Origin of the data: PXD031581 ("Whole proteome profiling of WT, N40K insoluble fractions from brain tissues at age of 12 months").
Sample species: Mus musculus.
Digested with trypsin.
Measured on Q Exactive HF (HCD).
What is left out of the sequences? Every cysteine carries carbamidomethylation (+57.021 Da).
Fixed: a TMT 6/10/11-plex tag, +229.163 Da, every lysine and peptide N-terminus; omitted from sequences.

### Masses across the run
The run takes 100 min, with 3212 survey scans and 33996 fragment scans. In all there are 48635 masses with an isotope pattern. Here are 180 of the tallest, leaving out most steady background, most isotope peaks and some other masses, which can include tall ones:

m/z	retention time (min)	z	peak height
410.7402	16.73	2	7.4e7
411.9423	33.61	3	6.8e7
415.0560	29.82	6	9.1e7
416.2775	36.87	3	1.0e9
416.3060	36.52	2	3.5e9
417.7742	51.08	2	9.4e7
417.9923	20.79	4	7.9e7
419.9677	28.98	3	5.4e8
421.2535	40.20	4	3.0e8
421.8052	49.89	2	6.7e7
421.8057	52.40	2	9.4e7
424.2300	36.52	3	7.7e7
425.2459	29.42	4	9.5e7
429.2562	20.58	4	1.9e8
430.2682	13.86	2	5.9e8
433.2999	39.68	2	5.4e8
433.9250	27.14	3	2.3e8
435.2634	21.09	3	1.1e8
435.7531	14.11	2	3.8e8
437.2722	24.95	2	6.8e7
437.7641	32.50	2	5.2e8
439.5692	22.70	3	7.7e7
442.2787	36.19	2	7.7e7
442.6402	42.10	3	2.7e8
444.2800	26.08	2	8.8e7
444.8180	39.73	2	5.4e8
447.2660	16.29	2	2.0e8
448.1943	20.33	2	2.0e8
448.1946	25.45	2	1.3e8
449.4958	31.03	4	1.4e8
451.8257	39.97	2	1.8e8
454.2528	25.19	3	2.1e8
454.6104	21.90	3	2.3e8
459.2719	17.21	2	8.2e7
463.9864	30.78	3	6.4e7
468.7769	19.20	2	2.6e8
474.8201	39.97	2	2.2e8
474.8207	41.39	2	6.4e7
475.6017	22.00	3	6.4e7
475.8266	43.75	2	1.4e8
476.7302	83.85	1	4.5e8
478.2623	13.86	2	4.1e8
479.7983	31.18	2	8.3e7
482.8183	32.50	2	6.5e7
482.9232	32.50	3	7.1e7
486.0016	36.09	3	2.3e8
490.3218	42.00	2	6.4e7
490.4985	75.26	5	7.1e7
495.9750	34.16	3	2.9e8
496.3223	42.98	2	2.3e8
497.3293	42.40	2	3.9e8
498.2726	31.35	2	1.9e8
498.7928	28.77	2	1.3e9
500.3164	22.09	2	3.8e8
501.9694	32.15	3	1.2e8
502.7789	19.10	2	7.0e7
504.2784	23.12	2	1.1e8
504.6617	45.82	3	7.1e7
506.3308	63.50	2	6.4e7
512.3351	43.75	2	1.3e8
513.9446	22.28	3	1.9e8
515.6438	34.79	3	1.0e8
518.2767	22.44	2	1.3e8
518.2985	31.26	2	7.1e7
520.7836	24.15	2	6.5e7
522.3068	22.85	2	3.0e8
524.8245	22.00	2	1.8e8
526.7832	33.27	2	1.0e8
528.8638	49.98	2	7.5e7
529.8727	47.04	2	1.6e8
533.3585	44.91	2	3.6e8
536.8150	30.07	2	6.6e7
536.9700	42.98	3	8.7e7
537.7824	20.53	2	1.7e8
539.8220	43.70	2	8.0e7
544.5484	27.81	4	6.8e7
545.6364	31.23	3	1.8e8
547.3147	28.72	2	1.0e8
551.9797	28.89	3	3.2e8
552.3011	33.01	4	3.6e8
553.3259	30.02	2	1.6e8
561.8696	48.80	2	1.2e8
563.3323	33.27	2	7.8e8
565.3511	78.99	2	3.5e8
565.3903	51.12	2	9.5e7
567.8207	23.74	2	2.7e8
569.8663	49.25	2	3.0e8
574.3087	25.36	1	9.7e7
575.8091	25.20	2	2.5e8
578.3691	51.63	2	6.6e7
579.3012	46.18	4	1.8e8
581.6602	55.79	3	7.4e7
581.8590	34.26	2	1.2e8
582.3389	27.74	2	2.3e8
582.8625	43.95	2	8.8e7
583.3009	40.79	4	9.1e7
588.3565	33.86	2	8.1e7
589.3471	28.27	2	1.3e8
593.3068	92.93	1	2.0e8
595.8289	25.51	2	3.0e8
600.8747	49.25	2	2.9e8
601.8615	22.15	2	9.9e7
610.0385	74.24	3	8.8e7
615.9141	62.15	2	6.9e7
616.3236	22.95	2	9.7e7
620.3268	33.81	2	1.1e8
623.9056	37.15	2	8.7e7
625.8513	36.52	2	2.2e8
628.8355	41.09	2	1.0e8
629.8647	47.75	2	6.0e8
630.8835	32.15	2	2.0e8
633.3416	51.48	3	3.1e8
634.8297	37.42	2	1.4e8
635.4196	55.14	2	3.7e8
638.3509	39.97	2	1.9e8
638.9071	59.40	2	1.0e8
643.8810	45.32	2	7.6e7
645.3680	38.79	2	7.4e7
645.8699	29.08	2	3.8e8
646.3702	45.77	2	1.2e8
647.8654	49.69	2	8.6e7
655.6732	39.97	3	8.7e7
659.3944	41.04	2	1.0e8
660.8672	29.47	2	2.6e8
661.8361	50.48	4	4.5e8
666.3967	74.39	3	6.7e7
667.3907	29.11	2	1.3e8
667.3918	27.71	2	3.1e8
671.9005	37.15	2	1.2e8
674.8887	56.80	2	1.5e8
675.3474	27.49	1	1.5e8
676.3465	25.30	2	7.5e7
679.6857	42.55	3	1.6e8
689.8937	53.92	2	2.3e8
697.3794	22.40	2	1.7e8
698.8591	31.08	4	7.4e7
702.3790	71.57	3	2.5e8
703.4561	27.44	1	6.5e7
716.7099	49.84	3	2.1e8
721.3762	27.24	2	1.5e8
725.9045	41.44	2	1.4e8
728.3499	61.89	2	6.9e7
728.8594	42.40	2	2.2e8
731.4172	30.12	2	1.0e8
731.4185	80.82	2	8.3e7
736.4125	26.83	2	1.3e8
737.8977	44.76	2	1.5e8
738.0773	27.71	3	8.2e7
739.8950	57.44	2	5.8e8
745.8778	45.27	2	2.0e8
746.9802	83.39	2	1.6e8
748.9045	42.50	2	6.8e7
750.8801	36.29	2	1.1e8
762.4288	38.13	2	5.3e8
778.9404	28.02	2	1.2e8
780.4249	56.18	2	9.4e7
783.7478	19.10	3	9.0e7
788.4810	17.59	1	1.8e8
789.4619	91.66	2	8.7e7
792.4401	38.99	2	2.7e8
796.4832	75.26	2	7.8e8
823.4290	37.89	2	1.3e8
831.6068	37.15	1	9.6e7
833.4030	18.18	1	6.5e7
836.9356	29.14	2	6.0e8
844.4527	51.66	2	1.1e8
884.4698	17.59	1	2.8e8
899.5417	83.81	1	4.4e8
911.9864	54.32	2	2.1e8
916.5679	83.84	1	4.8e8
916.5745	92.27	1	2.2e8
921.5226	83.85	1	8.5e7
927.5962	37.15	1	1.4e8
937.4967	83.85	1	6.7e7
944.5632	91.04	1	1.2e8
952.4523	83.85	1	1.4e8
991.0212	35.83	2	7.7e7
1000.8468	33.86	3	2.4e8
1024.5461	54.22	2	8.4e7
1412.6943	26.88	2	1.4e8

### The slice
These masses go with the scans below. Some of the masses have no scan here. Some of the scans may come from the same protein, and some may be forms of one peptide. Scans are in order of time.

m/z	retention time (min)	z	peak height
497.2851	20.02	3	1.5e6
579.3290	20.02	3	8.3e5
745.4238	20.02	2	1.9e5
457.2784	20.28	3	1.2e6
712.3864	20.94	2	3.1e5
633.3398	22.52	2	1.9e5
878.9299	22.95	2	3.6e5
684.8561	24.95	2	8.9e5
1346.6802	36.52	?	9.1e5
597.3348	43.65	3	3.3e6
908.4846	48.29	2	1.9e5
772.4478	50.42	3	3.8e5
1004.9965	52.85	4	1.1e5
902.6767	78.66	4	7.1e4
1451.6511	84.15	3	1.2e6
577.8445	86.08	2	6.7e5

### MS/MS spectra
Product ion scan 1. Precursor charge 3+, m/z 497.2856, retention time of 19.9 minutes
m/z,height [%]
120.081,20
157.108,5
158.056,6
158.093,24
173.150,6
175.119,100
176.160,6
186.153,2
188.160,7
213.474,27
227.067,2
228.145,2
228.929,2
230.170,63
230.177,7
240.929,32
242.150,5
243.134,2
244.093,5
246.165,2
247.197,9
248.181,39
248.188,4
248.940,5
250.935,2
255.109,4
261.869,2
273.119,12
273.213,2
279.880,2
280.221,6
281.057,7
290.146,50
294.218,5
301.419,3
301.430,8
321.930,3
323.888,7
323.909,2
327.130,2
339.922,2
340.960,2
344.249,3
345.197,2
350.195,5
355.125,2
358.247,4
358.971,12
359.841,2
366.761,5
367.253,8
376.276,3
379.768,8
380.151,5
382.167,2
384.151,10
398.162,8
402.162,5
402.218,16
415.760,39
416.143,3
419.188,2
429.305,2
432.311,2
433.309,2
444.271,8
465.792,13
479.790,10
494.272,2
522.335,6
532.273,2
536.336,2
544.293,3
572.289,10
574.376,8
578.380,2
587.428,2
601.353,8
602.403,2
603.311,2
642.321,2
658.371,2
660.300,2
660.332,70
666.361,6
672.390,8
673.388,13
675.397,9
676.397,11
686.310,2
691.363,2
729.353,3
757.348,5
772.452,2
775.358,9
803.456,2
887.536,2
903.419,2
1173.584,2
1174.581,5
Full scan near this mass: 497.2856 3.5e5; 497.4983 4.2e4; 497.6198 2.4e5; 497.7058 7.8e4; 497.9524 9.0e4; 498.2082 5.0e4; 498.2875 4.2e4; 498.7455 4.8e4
What each peak is: 175.119 is y1+, 419.188 is y3+, 660.332 is y5+, 775.358 is y6+, 903.419 is y7+, 587.428 is b1+, 294.218 is b1++, 358.247 is b2++, 415.760 is b3++, 536.336 is b5++, 658.371 is b7++, 157.108 is y1-H2O+, 158.093 is y1-NH3+, 402.162 is y3-NH3+, 642.321 is y5-H2O+, 757.348 is y6-H2O+, 230.170 is intact tag
What it could be:
- KQDLQDER | 50%
- KQDLQEDR | 40%
Source protein: Rho-associated protein kinase 2 (Rock2, P70336), if the peptide is right

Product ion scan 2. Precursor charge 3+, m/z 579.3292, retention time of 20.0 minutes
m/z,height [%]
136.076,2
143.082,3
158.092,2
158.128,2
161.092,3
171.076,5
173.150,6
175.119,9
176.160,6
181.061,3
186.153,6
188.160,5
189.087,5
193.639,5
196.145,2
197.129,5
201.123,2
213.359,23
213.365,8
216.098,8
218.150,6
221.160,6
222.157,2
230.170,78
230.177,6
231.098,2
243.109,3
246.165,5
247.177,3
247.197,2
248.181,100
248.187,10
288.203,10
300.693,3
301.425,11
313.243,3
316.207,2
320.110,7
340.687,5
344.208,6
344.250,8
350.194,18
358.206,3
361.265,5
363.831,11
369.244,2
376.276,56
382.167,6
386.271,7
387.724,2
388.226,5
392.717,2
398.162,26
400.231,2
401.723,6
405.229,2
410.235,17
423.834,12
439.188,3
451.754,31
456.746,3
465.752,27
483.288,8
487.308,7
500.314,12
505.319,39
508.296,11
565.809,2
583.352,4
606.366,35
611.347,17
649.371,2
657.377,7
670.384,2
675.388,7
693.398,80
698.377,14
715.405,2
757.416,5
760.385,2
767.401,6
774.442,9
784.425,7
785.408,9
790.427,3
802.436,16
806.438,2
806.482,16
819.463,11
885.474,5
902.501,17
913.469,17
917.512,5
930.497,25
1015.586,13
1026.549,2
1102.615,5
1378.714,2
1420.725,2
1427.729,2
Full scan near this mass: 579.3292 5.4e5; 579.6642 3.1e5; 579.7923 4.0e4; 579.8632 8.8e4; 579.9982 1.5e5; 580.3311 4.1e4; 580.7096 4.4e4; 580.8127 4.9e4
What each peak is: 376.276 is y1+, 505.319 is y2+, 606.366 is y3+, 693.398 is y4+, 806.482 is y5+, 386.271 is b1+, 193.639 is b1++, 500.314 is b2+, 715.405 is b4+, 358.206 is b4++, 802.436 is b5+, 401.723 is b5++, 930.497 is b6+, 465.752 is b6++, 565.809 is b8++, 487.308 is y2-H2O+, 675.388 is y4-H2O+, 917.512 is y6-NH3+, 483.288 is b2-NH3+, 611.347 is b3-NH3+, 698.377 is b4-NH3+, 784.425 is b5-H2O+, 785.408 is b5-NH3+, 392.717 is b5-H2O++, 913.469 is b6-NH3+, 456.746 is b6-H2O++, 1026.549 is b7-NH3+, 774.442 is a5+, 902.501 is a6+, 161.092 is ST-CO internal, 171.076 is ST-H2O internal, 189.087 is ST internal, 201.123 is IS internal, 216.098 is QS internal, 231.098 is TE internal, 243.109 is NQ internal, 230.170 is intact tag
What it could be:
- RNQSSQISTEK | 99%
Source protein: Rho-associated protein kinase 2 (Rock2, P70336)

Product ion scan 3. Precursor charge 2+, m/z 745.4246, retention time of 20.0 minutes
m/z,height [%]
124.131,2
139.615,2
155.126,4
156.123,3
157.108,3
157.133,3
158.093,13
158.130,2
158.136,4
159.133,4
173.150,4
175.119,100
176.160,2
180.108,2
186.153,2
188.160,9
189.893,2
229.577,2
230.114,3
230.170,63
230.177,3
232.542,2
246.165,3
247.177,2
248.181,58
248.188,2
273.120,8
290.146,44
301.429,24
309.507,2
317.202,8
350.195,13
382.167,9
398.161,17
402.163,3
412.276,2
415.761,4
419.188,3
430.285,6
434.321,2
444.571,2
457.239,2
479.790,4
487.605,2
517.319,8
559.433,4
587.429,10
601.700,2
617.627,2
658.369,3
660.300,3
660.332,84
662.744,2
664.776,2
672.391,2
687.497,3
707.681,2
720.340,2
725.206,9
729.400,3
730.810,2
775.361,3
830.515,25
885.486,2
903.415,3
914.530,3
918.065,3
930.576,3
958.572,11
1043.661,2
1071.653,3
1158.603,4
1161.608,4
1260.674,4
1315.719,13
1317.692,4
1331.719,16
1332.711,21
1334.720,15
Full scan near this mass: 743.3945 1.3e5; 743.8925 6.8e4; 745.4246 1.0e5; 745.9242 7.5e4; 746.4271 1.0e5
What each peak is: 175.119 is y1+, 290.146 is y2+, 419.188 is y3+, 660.332 is y5+, 775.361 is y6+, 903.415 is y7+, 587.429 is b1+, 830.515 is b3+, 1071.653 is b5+, 1315.719 is b7+, 658.369 is b7++, 157.108 is y1-H2O+, 158.093 is y1-NH3+, 273.120 is y2-NH3+, 402.163 is y3-NH3+, 559.433 is a1+, 687.497 is a2+, 1043.661 is a5+, 230.170 is intact tag
What it could be:
- KQDLQEDR | 65%
- KQDLQDER | 5%

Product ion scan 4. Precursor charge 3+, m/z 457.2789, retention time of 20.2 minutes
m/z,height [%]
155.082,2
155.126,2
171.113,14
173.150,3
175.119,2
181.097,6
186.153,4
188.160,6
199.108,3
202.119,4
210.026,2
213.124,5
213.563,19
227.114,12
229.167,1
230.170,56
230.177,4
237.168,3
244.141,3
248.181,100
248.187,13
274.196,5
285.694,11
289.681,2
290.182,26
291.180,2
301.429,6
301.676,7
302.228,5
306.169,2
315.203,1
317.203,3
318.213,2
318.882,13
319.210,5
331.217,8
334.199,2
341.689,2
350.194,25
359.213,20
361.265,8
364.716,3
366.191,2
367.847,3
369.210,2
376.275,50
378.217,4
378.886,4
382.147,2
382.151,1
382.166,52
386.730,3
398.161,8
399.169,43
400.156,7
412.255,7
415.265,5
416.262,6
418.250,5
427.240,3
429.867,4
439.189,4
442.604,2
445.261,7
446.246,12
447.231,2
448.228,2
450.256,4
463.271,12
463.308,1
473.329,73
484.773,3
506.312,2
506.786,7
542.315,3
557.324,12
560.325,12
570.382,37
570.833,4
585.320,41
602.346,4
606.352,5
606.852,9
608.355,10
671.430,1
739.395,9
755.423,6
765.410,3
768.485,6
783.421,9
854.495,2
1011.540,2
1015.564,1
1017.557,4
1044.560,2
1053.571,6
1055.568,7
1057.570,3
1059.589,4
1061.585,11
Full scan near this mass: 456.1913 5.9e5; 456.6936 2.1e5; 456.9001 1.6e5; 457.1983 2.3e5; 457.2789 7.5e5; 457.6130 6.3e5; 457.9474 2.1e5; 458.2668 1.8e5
What each peak is: 376.275 is y1+, 473.329 is y2+, 237.168 is y2++, 570.382 is y3+, 285.694 is y3++, 671.430 is y4+, 768.485 is y5+, 506.312 is y7++, 359.213 is b1+, 446.246 is b2+, 602.346 is b3+, 301.676 is b3++, 585.320 is b3-NH3+, 341.689 is b4-NH3++, 783.421 is b5-NH3+, 331.217 is a1+, 418.250 is a2+, 230.170 is intact tag
What it could be:
- ESRPTPPK | 99%
Source protein: BTB/POZ domain-containing protein 8 (Btbd8, D3YUB6)

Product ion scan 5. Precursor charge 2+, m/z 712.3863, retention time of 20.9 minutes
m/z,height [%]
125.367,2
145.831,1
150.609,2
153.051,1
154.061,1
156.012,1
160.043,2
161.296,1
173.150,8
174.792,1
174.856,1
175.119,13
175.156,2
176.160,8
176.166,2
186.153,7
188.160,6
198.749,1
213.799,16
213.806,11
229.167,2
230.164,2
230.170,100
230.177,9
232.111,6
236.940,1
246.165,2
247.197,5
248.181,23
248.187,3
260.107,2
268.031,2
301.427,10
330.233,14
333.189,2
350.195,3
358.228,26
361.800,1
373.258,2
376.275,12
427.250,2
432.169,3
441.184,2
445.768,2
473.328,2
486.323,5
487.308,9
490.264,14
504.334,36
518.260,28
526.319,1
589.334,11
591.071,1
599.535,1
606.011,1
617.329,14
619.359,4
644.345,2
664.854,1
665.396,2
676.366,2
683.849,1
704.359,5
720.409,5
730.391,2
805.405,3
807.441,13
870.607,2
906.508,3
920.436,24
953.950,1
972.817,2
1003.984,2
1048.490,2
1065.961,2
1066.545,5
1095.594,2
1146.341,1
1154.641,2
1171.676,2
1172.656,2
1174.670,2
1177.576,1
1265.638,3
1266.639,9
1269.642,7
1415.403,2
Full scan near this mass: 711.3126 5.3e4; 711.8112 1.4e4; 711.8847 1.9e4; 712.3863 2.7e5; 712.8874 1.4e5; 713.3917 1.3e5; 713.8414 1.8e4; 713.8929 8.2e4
What each peak is: 376.275 is y1+, 504.334 is y2+, 619.359 is y3+, 720.409 is y4+, 807.441 is y5+, 906.508 is y6+, 1066.545 is y7+, 358.228 is b1+, 518.260 is b2+, 617.329 is b3+, 704.359 is b4+, 805.405 is b5+, 920.436 is b6+, 1048.490 is b7+, 486.323 is y2-H2O+, 487.308 is y2-NH3+, 330.233 is a1+, 490.264 is a2+, 589.334 is a3+, 676.366 is a4+, 232.111 is CV-CO internal, 260.107 is CV internal, 432.169 is STDQ internal, 230.170 is intact tag
What it could be:
- QCVSTDQK | 99%
Source protein: BTB/POZ domain-containing protein 8 (Btbd8, D3YUB6)

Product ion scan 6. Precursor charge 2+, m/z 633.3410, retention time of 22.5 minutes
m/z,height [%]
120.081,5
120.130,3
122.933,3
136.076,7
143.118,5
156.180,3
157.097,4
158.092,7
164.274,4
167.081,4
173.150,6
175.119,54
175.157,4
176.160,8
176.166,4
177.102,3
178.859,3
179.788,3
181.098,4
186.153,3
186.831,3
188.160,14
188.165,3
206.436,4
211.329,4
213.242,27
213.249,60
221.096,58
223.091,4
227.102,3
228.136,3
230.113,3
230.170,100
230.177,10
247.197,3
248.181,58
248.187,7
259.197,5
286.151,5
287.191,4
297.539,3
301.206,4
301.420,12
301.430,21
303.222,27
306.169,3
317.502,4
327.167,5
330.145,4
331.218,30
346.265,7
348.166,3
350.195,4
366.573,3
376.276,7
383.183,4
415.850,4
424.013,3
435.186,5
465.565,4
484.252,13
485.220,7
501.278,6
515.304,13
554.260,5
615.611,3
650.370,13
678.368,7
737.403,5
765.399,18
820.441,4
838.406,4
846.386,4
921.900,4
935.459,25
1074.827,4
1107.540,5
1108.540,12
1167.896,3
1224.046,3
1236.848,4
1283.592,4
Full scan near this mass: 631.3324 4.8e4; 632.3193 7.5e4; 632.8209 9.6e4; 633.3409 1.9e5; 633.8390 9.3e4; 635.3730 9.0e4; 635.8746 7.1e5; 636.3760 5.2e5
What each peak is: 175.119 is y1+, 501.278 is y4+, 838.406 is y7+, 935.459 is y8+, 331.218 is b1+, 515.304 is b3+, 678.368 is b4+, 765.399 is b5+, 158.092 is y1-NH3+, 286.151 is y2-NH3+, 484.252 is y4-NH3+, 303.222 is a1+, 650.370 is a4+, 737.403 is a5+, 327.167 is PTQ internal, 435.186 is PSYS internal, 136.076 is Imm-Y, 230.170 is intact tag
What it could be:
- TPSYSPTQR | 80%
Source protein: Histone-lysine N-methyltransferase 2A (Kmt2a, P55200), if the peptide is right

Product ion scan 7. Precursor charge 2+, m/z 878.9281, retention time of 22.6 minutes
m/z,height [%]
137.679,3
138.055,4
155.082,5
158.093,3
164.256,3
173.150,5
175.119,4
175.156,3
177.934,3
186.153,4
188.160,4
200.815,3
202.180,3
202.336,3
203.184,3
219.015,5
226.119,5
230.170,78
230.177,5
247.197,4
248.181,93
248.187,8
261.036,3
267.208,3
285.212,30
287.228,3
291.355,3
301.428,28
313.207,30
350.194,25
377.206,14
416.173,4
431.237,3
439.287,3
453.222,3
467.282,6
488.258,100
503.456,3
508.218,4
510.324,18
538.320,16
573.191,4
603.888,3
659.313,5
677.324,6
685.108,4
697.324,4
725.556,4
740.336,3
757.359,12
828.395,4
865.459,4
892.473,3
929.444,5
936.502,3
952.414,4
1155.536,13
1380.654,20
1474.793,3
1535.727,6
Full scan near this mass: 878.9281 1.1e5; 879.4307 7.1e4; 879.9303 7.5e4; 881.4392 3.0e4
What each peak is: 175.119 is y1+, 431.237 is y5+, 488.258 is y6+, 757.359 is y9+, 828.395 is y10+, 1155.536 is y13+, 1380.654 is y16+, 377.206 is b1+, 158.093 is y1-NH3+, 740.336 is y9-NH3+, 467.282 is b3-CH4SO+, 538.320 is b4-CH4SO+, 865.459 is b7-CH4SO+, 936.502 is b8-CH4SO+, 226.119 is PGA internal, 230.170 is intact tag
What it could be:
- M(ox)PGAPETAPGDGAGAGR | 90%
Source protein: a variant or close relative of Rho-associated protein kinase 2 (Rock2, P70336)

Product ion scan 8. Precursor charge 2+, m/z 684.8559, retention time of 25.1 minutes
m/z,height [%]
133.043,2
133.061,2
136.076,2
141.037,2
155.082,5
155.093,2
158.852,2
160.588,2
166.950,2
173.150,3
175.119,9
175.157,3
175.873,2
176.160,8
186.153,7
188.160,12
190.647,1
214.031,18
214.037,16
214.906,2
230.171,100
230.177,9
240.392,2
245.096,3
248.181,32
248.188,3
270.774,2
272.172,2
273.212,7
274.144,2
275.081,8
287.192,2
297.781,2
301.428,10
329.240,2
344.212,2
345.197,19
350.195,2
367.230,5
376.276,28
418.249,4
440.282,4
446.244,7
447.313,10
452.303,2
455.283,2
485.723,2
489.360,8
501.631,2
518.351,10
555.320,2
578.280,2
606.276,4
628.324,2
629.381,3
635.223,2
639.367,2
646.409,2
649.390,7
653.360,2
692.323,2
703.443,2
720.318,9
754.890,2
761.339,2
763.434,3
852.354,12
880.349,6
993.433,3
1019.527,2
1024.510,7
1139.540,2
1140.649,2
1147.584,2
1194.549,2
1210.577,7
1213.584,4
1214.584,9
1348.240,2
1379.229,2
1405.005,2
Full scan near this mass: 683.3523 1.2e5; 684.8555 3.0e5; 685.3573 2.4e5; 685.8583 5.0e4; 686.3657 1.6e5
What each peak is: 376.276 is y1+, 489.360 is y2+, 649.390 is y3+, 763.434 is y4+, 1024.510 is y6+, 345.197 is b1+, 446.244 is b2+, 606.276 is b3+, 720.318 is b4+, 880.349 is b5+, 993.433 is b6+, 418.249 is a2+, 578.280 is a3+, 692.323 is a4+, 852.354 is a5+, 133.043 is Imm-C(cam), 230.171 is intact tag
What it could be:
- DTCNCIK | 99%
Source protein: Adenylate cyclase type 2 (Adcy2, Q80TL1)

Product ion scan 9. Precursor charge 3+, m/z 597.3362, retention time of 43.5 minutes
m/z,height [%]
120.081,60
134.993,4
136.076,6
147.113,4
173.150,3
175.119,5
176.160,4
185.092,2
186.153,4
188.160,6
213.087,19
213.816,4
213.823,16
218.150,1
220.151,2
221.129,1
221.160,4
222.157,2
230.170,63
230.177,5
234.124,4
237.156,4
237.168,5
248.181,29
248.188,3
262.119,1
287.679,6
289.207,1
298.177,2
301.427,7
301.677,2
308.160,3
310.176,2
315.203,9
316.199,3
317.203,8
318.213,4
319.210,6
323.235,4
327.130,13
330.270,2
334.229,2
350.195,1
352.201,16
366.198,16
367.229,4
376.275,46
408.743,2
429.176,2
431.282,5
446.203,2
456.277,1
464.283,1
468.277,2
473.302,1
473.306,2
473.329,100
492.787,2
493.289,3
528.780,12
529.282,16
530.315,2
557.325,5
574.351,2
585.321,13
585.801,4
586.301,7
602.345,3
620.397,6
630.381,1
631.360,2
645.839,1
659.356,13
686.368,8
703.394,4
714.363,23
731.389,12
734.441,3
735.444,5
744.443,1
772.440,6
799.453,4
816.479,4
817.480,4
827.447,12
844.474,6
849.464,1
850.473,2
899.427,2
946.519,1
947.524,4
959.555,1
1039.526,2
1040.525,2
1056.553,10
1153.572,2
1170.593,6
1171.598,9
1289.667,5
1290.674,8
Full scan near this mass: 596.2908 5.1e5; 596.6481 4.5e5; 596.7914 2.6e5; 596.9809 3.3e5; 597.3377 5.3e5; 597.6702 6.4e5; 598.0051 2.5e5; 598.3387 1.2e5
What each peak is: 376.275 is y1+, 473.329 is y2+, 237.168 is y2++, 620.397 is y3+, 734.441 is y4+, 849.464 is y5+, 946.519 is y6+, 317.203 is b1+, 473.302 is b2+, 237.156 is b2++, 602.345 is b3+, 301.677 is b3++, 731.389 is b4+, 366.198 is b4++, 844.474 is b5+, 1056.553 is b7+, 528.780 is b7++, 1170.593 is b8+, 585.801 is b8++, 456.277 is b2-NH3+, 585.321 is b3-NH3+, 714.363 is b4-NH3+, 827.447 is b5-NH3+, 1039.526 is b7-NH3+, 1153.572 is b8-NH3+, 289.207 is a1+, 574.351 is a3+, 703.394 is a4+, 816.479 is a5+, 185.092 is PD-CO internal, 213.087 is PD internal, 234.124 is NF-CO internal, 262.119 is NF internal, 327.130 is PDN internal, 120.081 is Imm-F, 230.170 is intact tag, 529.282 is b7++ isotope, 817.480 is a5+ isotope, 1040.525 is b7-NH3+ isotope
What it could be:
- SREELPDNFPK | 99%
Source protein: Guanylate cyclase soluble subunit alpha-2 (Gucy1a2, F8VQK3)

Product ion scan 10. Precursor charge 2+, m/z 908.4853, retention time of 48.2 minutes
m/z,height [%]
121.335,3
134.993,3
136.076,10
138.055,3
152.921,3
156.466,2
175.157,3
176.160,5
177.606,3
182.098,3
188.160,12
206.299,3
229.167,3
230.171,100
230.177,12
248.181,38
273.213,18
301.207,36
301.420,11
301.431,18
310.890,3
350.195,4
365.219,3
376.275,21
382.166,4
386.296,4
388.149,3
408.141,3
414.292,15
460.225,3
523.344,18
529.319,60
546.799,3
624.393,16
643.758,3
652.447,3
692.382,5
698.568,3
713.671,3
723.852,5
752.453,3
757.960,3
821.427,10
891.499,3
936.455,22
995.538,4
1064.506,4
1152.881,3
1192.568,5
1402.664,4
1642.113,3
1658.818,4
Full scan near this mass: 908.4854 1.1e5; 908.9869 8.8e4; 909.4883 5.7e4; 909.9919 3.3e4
What each peak is: 376.275 is y1+, 523.344 is y2+, 624.393 is y3+, 752.453 is y4+, 995.538 is y6+, 1402.664 is y9+, 301.207 is b1+, 414.292 is b2+, 529.319 is b3+, 692.382 is b4+, 821.427 is b5+, 936.455 is b6+, 1064.506 is b7+, 1192.568 is b8+, 273.213 is a1+, 386.296 is a2+, 408.141 is DYE internal, 136.076 is Imm-Y, 230.171 is intact tag
What it could be:
- ALDYEDQQTFK | 99%
Source protein: Protocadherin beta 2 (Pcdhb2, Q91Y00)

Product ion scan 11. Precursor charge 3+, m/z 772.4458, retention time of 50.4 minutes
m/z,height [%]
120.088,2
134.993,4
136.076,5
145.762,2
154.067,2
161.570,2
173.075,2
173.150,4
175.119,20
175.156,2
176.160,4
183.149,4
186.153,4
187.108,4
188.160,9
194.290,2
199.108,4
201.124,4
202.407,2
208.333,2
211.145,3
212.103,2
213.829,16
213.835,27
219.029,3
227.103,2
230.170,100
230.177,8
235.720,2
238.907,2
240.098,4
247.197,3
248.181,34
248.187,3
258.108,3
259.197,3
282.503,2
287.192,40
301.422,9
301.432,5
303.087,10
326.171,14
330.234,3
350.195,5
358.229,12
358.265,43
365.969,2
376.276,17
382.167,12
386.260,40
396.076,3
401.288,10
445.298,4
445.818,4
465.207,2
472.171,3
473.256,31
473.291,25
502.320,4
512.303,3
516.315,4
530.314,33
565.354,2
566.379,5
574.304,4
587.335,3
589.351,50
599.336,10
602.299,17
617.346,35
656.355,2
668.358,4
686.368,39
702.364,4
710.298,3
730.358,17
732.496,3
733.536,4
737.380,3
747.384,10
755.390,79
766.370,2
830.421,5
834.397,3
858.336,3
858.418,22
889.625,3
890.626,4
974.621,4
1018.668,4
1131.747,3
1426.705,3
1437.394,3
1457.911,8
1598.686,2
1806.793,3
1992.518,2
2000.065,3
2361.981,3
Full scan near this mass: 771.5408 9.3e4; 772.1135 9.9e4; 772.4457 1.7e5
What each peak is: 376.276 is y1+, 733.536 is y2+, 889.625 is y4+, 1018.668 is y5+, 1131.747 is y6+, 566.379 is y6++, 358.229 is b1+, 473.256 is b2+, 602.299 is b3+, 730.358 is b4+, 858.418 is b5+, 358.265 is y1-H2O+, 330.234 is a1+, 574.304 is a3+, 702.364 is a4+, 830.421 is a5+, 230.170 is intact tag, 890.626 is y4+ isotope
What it could be:
- QDEQQPLDLEGVKK at M+1 | 90%
Source protein: Histone-lysine N-methyltransferase 2A (Kmt2a, P55200)

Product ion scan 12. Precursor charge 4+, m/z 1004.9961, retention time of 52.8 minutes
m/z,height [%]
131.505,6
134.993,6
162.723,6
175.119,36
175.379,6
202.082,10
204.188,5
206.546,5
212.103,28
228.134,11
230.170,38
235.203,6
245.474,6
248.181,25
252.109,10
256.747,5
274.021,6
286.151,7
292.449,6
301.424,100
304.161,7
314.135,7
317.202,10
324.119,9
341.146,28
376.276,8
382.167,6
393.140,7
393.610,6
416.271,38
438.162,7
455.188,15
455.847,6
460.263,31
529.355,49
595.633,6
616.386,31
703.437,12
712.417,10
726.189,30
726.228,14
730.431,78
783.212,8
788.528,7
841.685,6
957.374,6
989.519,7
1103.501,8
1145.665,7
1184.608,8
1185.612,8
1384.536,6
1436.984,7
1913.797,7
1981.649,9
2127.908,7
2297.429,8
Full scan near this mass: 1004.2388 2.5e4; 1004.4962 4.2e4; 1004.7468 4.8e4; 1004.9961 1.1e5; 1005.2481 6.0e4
What each peak is: 175.119 is y1+, 304.161 is y2+, 460.263 is y3+, 317.202 is b1+, 416.271 is b2+, 529.355 is b3+, 616.386 is b4+, 730.431 is b5+, 1184.608 is b9+, 286.151 is y2-H2O+, 712.417 is b5-H2O+, 341.146 is PNE internal, 455.188 is NPNE internal, 230.170 is intact tag, 1185.612 is b9+ isotope
What it could be:
- SVISNPNENLINSNPVHNSDSANTEQAYLSDRER at M+3 | 80%
Source protein: BTB/POZ domain-containing protein 8 (Btbd8, D3YUB6), if the peptide is right

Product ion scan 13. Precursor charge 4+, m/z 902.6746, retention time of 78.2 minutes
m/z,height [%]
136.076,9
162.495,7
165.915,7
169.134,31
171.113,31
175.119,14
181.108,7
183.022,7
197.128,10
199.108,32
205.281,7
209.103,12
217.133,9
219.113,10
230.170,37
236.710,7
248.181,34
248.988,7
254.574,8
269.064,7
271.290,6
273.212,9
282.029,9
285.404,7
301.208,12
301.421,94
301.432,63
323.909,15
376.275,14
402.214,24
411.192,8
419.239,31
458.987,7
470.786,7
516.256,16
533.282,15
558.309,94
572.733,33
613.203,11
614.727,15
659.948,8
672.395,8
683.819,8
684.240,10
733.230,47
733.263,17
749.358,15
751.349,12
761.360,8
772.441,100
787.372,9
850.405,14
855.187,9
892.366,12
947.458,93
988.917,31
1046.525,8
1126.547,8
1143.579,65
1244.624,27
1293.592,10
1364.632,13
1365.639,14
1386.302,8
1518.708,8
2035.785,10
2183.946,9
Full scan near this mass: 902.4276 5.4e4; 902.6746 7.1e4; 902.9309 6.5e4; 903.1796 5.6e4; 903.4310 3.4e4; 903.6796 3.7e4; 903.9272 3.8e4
What each peak is: 175.119 is y1+, 419.239 is y3+, 533.282 is y4+, 749.358 is y6+, 850.405 is y7+, 947.458 is y8+, 1046.525 is y9+, 1143.579 is y10+, 1244.624 is y11+, 301.208 is b1+, 558.309 is b4+, 402.214 is y3-NH3+, 516.256 is y4-NH3+, 1126.547 is y10-NH3+, 1293.592 is b10-CH4SO+, 1364.632 is b11-CH4SO+, 273.212 is a1+, 136.076 is Imm-Y, 230.170 is intact tag, 1365.639 is b11-CH4SO+ isotope
What it could be:
- AAADLM(ox)TYCDAHACEDPLITPVPTSENPFR | 90%
Source protein: Guanine nucleotide-binding protein G(I)/G(S)/G(O) subunit gamma-3 (Gng3, P63216)

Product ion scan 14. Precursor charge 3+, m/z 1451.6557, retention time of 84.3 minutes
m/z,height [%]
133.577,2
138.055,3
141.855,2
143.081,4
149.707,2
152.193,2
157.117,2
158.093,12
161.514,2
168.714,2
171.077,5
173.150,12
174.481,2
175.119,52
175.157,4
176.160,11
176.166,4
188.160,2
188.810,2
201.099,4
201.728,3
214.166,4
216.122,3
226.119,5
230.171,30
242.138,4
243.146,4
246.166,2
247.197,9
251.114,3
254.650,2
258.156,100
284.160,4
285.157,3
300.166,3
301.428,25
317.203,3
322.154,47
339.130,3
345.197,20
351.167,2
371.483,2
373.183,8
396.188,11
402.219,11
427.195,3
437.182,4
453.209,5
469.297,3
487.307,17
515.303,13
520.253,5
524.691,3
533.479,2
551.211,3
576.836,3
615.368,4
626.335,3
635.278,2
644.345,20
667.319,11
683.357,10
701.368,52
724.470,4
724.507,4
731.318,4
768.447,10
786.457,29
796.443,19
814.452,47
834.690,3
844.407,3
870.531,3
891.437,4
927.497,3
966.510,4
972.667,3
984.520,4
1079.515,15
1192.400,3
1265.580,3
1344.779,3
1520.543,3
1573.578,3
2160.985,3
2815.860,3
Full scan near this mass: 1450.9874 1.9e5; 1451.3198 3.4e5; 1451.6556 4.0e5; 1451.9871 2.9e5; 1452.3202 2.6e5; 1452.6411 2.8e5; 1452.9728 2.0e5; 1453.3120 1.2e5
What each peak is: -
What it could be: unidentified

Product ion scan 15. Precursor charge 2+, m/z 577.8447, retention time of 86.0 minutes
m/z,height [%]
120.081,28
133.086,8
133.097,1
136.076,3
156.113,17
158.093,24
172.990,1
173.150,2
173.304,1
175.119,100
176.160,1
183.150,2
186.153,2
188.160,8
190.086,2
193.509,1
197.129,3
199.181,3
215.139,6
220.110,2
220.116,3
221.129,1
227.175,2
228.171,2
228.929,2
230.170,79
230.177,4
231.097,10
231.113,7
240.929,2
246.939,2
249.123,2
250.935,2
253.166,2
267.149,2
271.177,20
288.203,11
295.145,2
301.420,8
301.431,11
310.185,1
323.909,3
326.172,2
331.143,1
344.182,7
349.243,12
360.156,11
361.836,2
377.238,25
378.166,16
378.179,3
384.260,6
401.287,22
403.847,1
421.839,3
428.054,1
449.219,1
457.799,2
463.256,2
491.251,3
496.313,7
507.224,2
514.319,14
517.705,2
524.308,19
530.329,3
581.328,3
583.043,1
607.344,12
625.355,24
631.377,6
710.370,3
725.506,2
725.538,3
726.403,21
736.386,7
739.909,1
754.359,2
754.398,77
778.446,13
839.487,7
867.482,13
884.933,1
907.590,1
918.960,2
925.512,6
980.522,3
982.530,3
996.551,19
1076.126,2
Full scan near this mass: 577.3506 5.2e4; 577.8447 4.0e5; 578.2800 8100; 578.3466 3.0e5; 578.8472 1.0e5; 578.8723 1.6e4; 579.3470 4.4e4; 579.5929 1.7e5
What each peak is: 175.119 is y1+, 288.203 is y2+, 401.287 is y3+, 530.329 is y4+, 631.377 is y5+, 778.446 is y6+, 377.238 is b1+, 524.308 is b2+, 625.355 is b3+, 754.398 is b4+, 867.482 is b5+, 158.093 is y1-NH3+, 271.177 is y2-NH3+, 384.260 is y3-NH3+, 607.344 is b3-H2O+, 736.386 is b4-H2O+, 349.243 is a1+, 496.313 is a2+, 726.403 is a4+, 839.487 is a5+, 199.181 is IL-CO internal, 221.129 is FT-CO internal, 227.175 is IL internal, 231.097 is TE internal, 231.113 is FT-H2O internal, 249.123 is FT internal, 326.172 is TEI-H2O internal, 344.182 is TEI internal, 360.156 is FTE-H2O internal, 378.166 is FTE internal, 491.251 is FTEI internal, 120.081 is Imm-F, 230.170 is intact tag
What it could be:
- FFTEILR | 99%
Source protein: Trafficking protein particle complex subunit 12 (Trappc12, Q8K2L8)

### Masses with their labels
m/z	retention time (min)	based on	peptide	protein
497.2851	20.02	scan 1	KQDLQDER (uncertain)	Rock2, if the peptide is right
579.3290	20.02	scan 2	RNQSSQISTEK	Rock2
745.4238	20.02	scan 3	KQDLQEDR (uncertain)	-
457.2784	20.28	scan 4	ESRPTPPK	Btbd8
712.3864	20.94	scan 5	QCVSTDQK	Btbd8
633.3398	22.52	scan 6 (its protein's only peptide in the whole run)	TPSYSPTQR (uncertain)	Kmt2a, if the peptide is right (rests on one peptide)
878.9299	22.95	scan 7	M(ox)PGAPETAPGDGAGAGR	a variant or close relative of Rock2
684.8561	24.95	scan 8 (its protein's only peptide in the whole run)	DTCNCIK	Adcy2 (rests on one peptide)
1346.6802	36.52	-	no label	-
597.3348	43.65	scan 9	SREELPDNFPK	Gucy1a2
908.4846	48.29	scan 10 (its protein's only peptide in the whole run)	ALDYEDQQTFK	Pcdhb2 (rests on one peptide)
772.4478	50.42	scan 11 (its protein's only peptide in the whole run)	QDEQQPLDLEGVKK at M+1	Kmt2a (rests on one peptide)
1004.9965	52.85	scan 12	SVISNPNENLINSNPVHNSDSANTEQAYLSDRER at M+3 (uncertain)	Btbd8, if the peptide is right
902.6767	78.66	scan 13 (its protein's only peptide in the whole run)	AAADLM(ox)TYCDAHACEDPLITPVPTSENPFR	Gng3 (rests on one peptide)
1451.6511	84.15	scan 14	no label	-
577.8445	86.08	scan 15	FFTEILR	Trappc12

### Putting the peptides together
- Scans 2 and 7: 2 peptides of Rho-associated protein kinase 2 (Rock2, P70336) or of its close relatives. Scan 1 may belong here too.
- Scans 4 and 5: 2 peptides of BTB/POZ domain-containing protein 8 (Btbd8, D3YUB6). These scans cover residues 1487-1494 and 1580-1587 of its 1751 residues. Scan 12 may belong here too.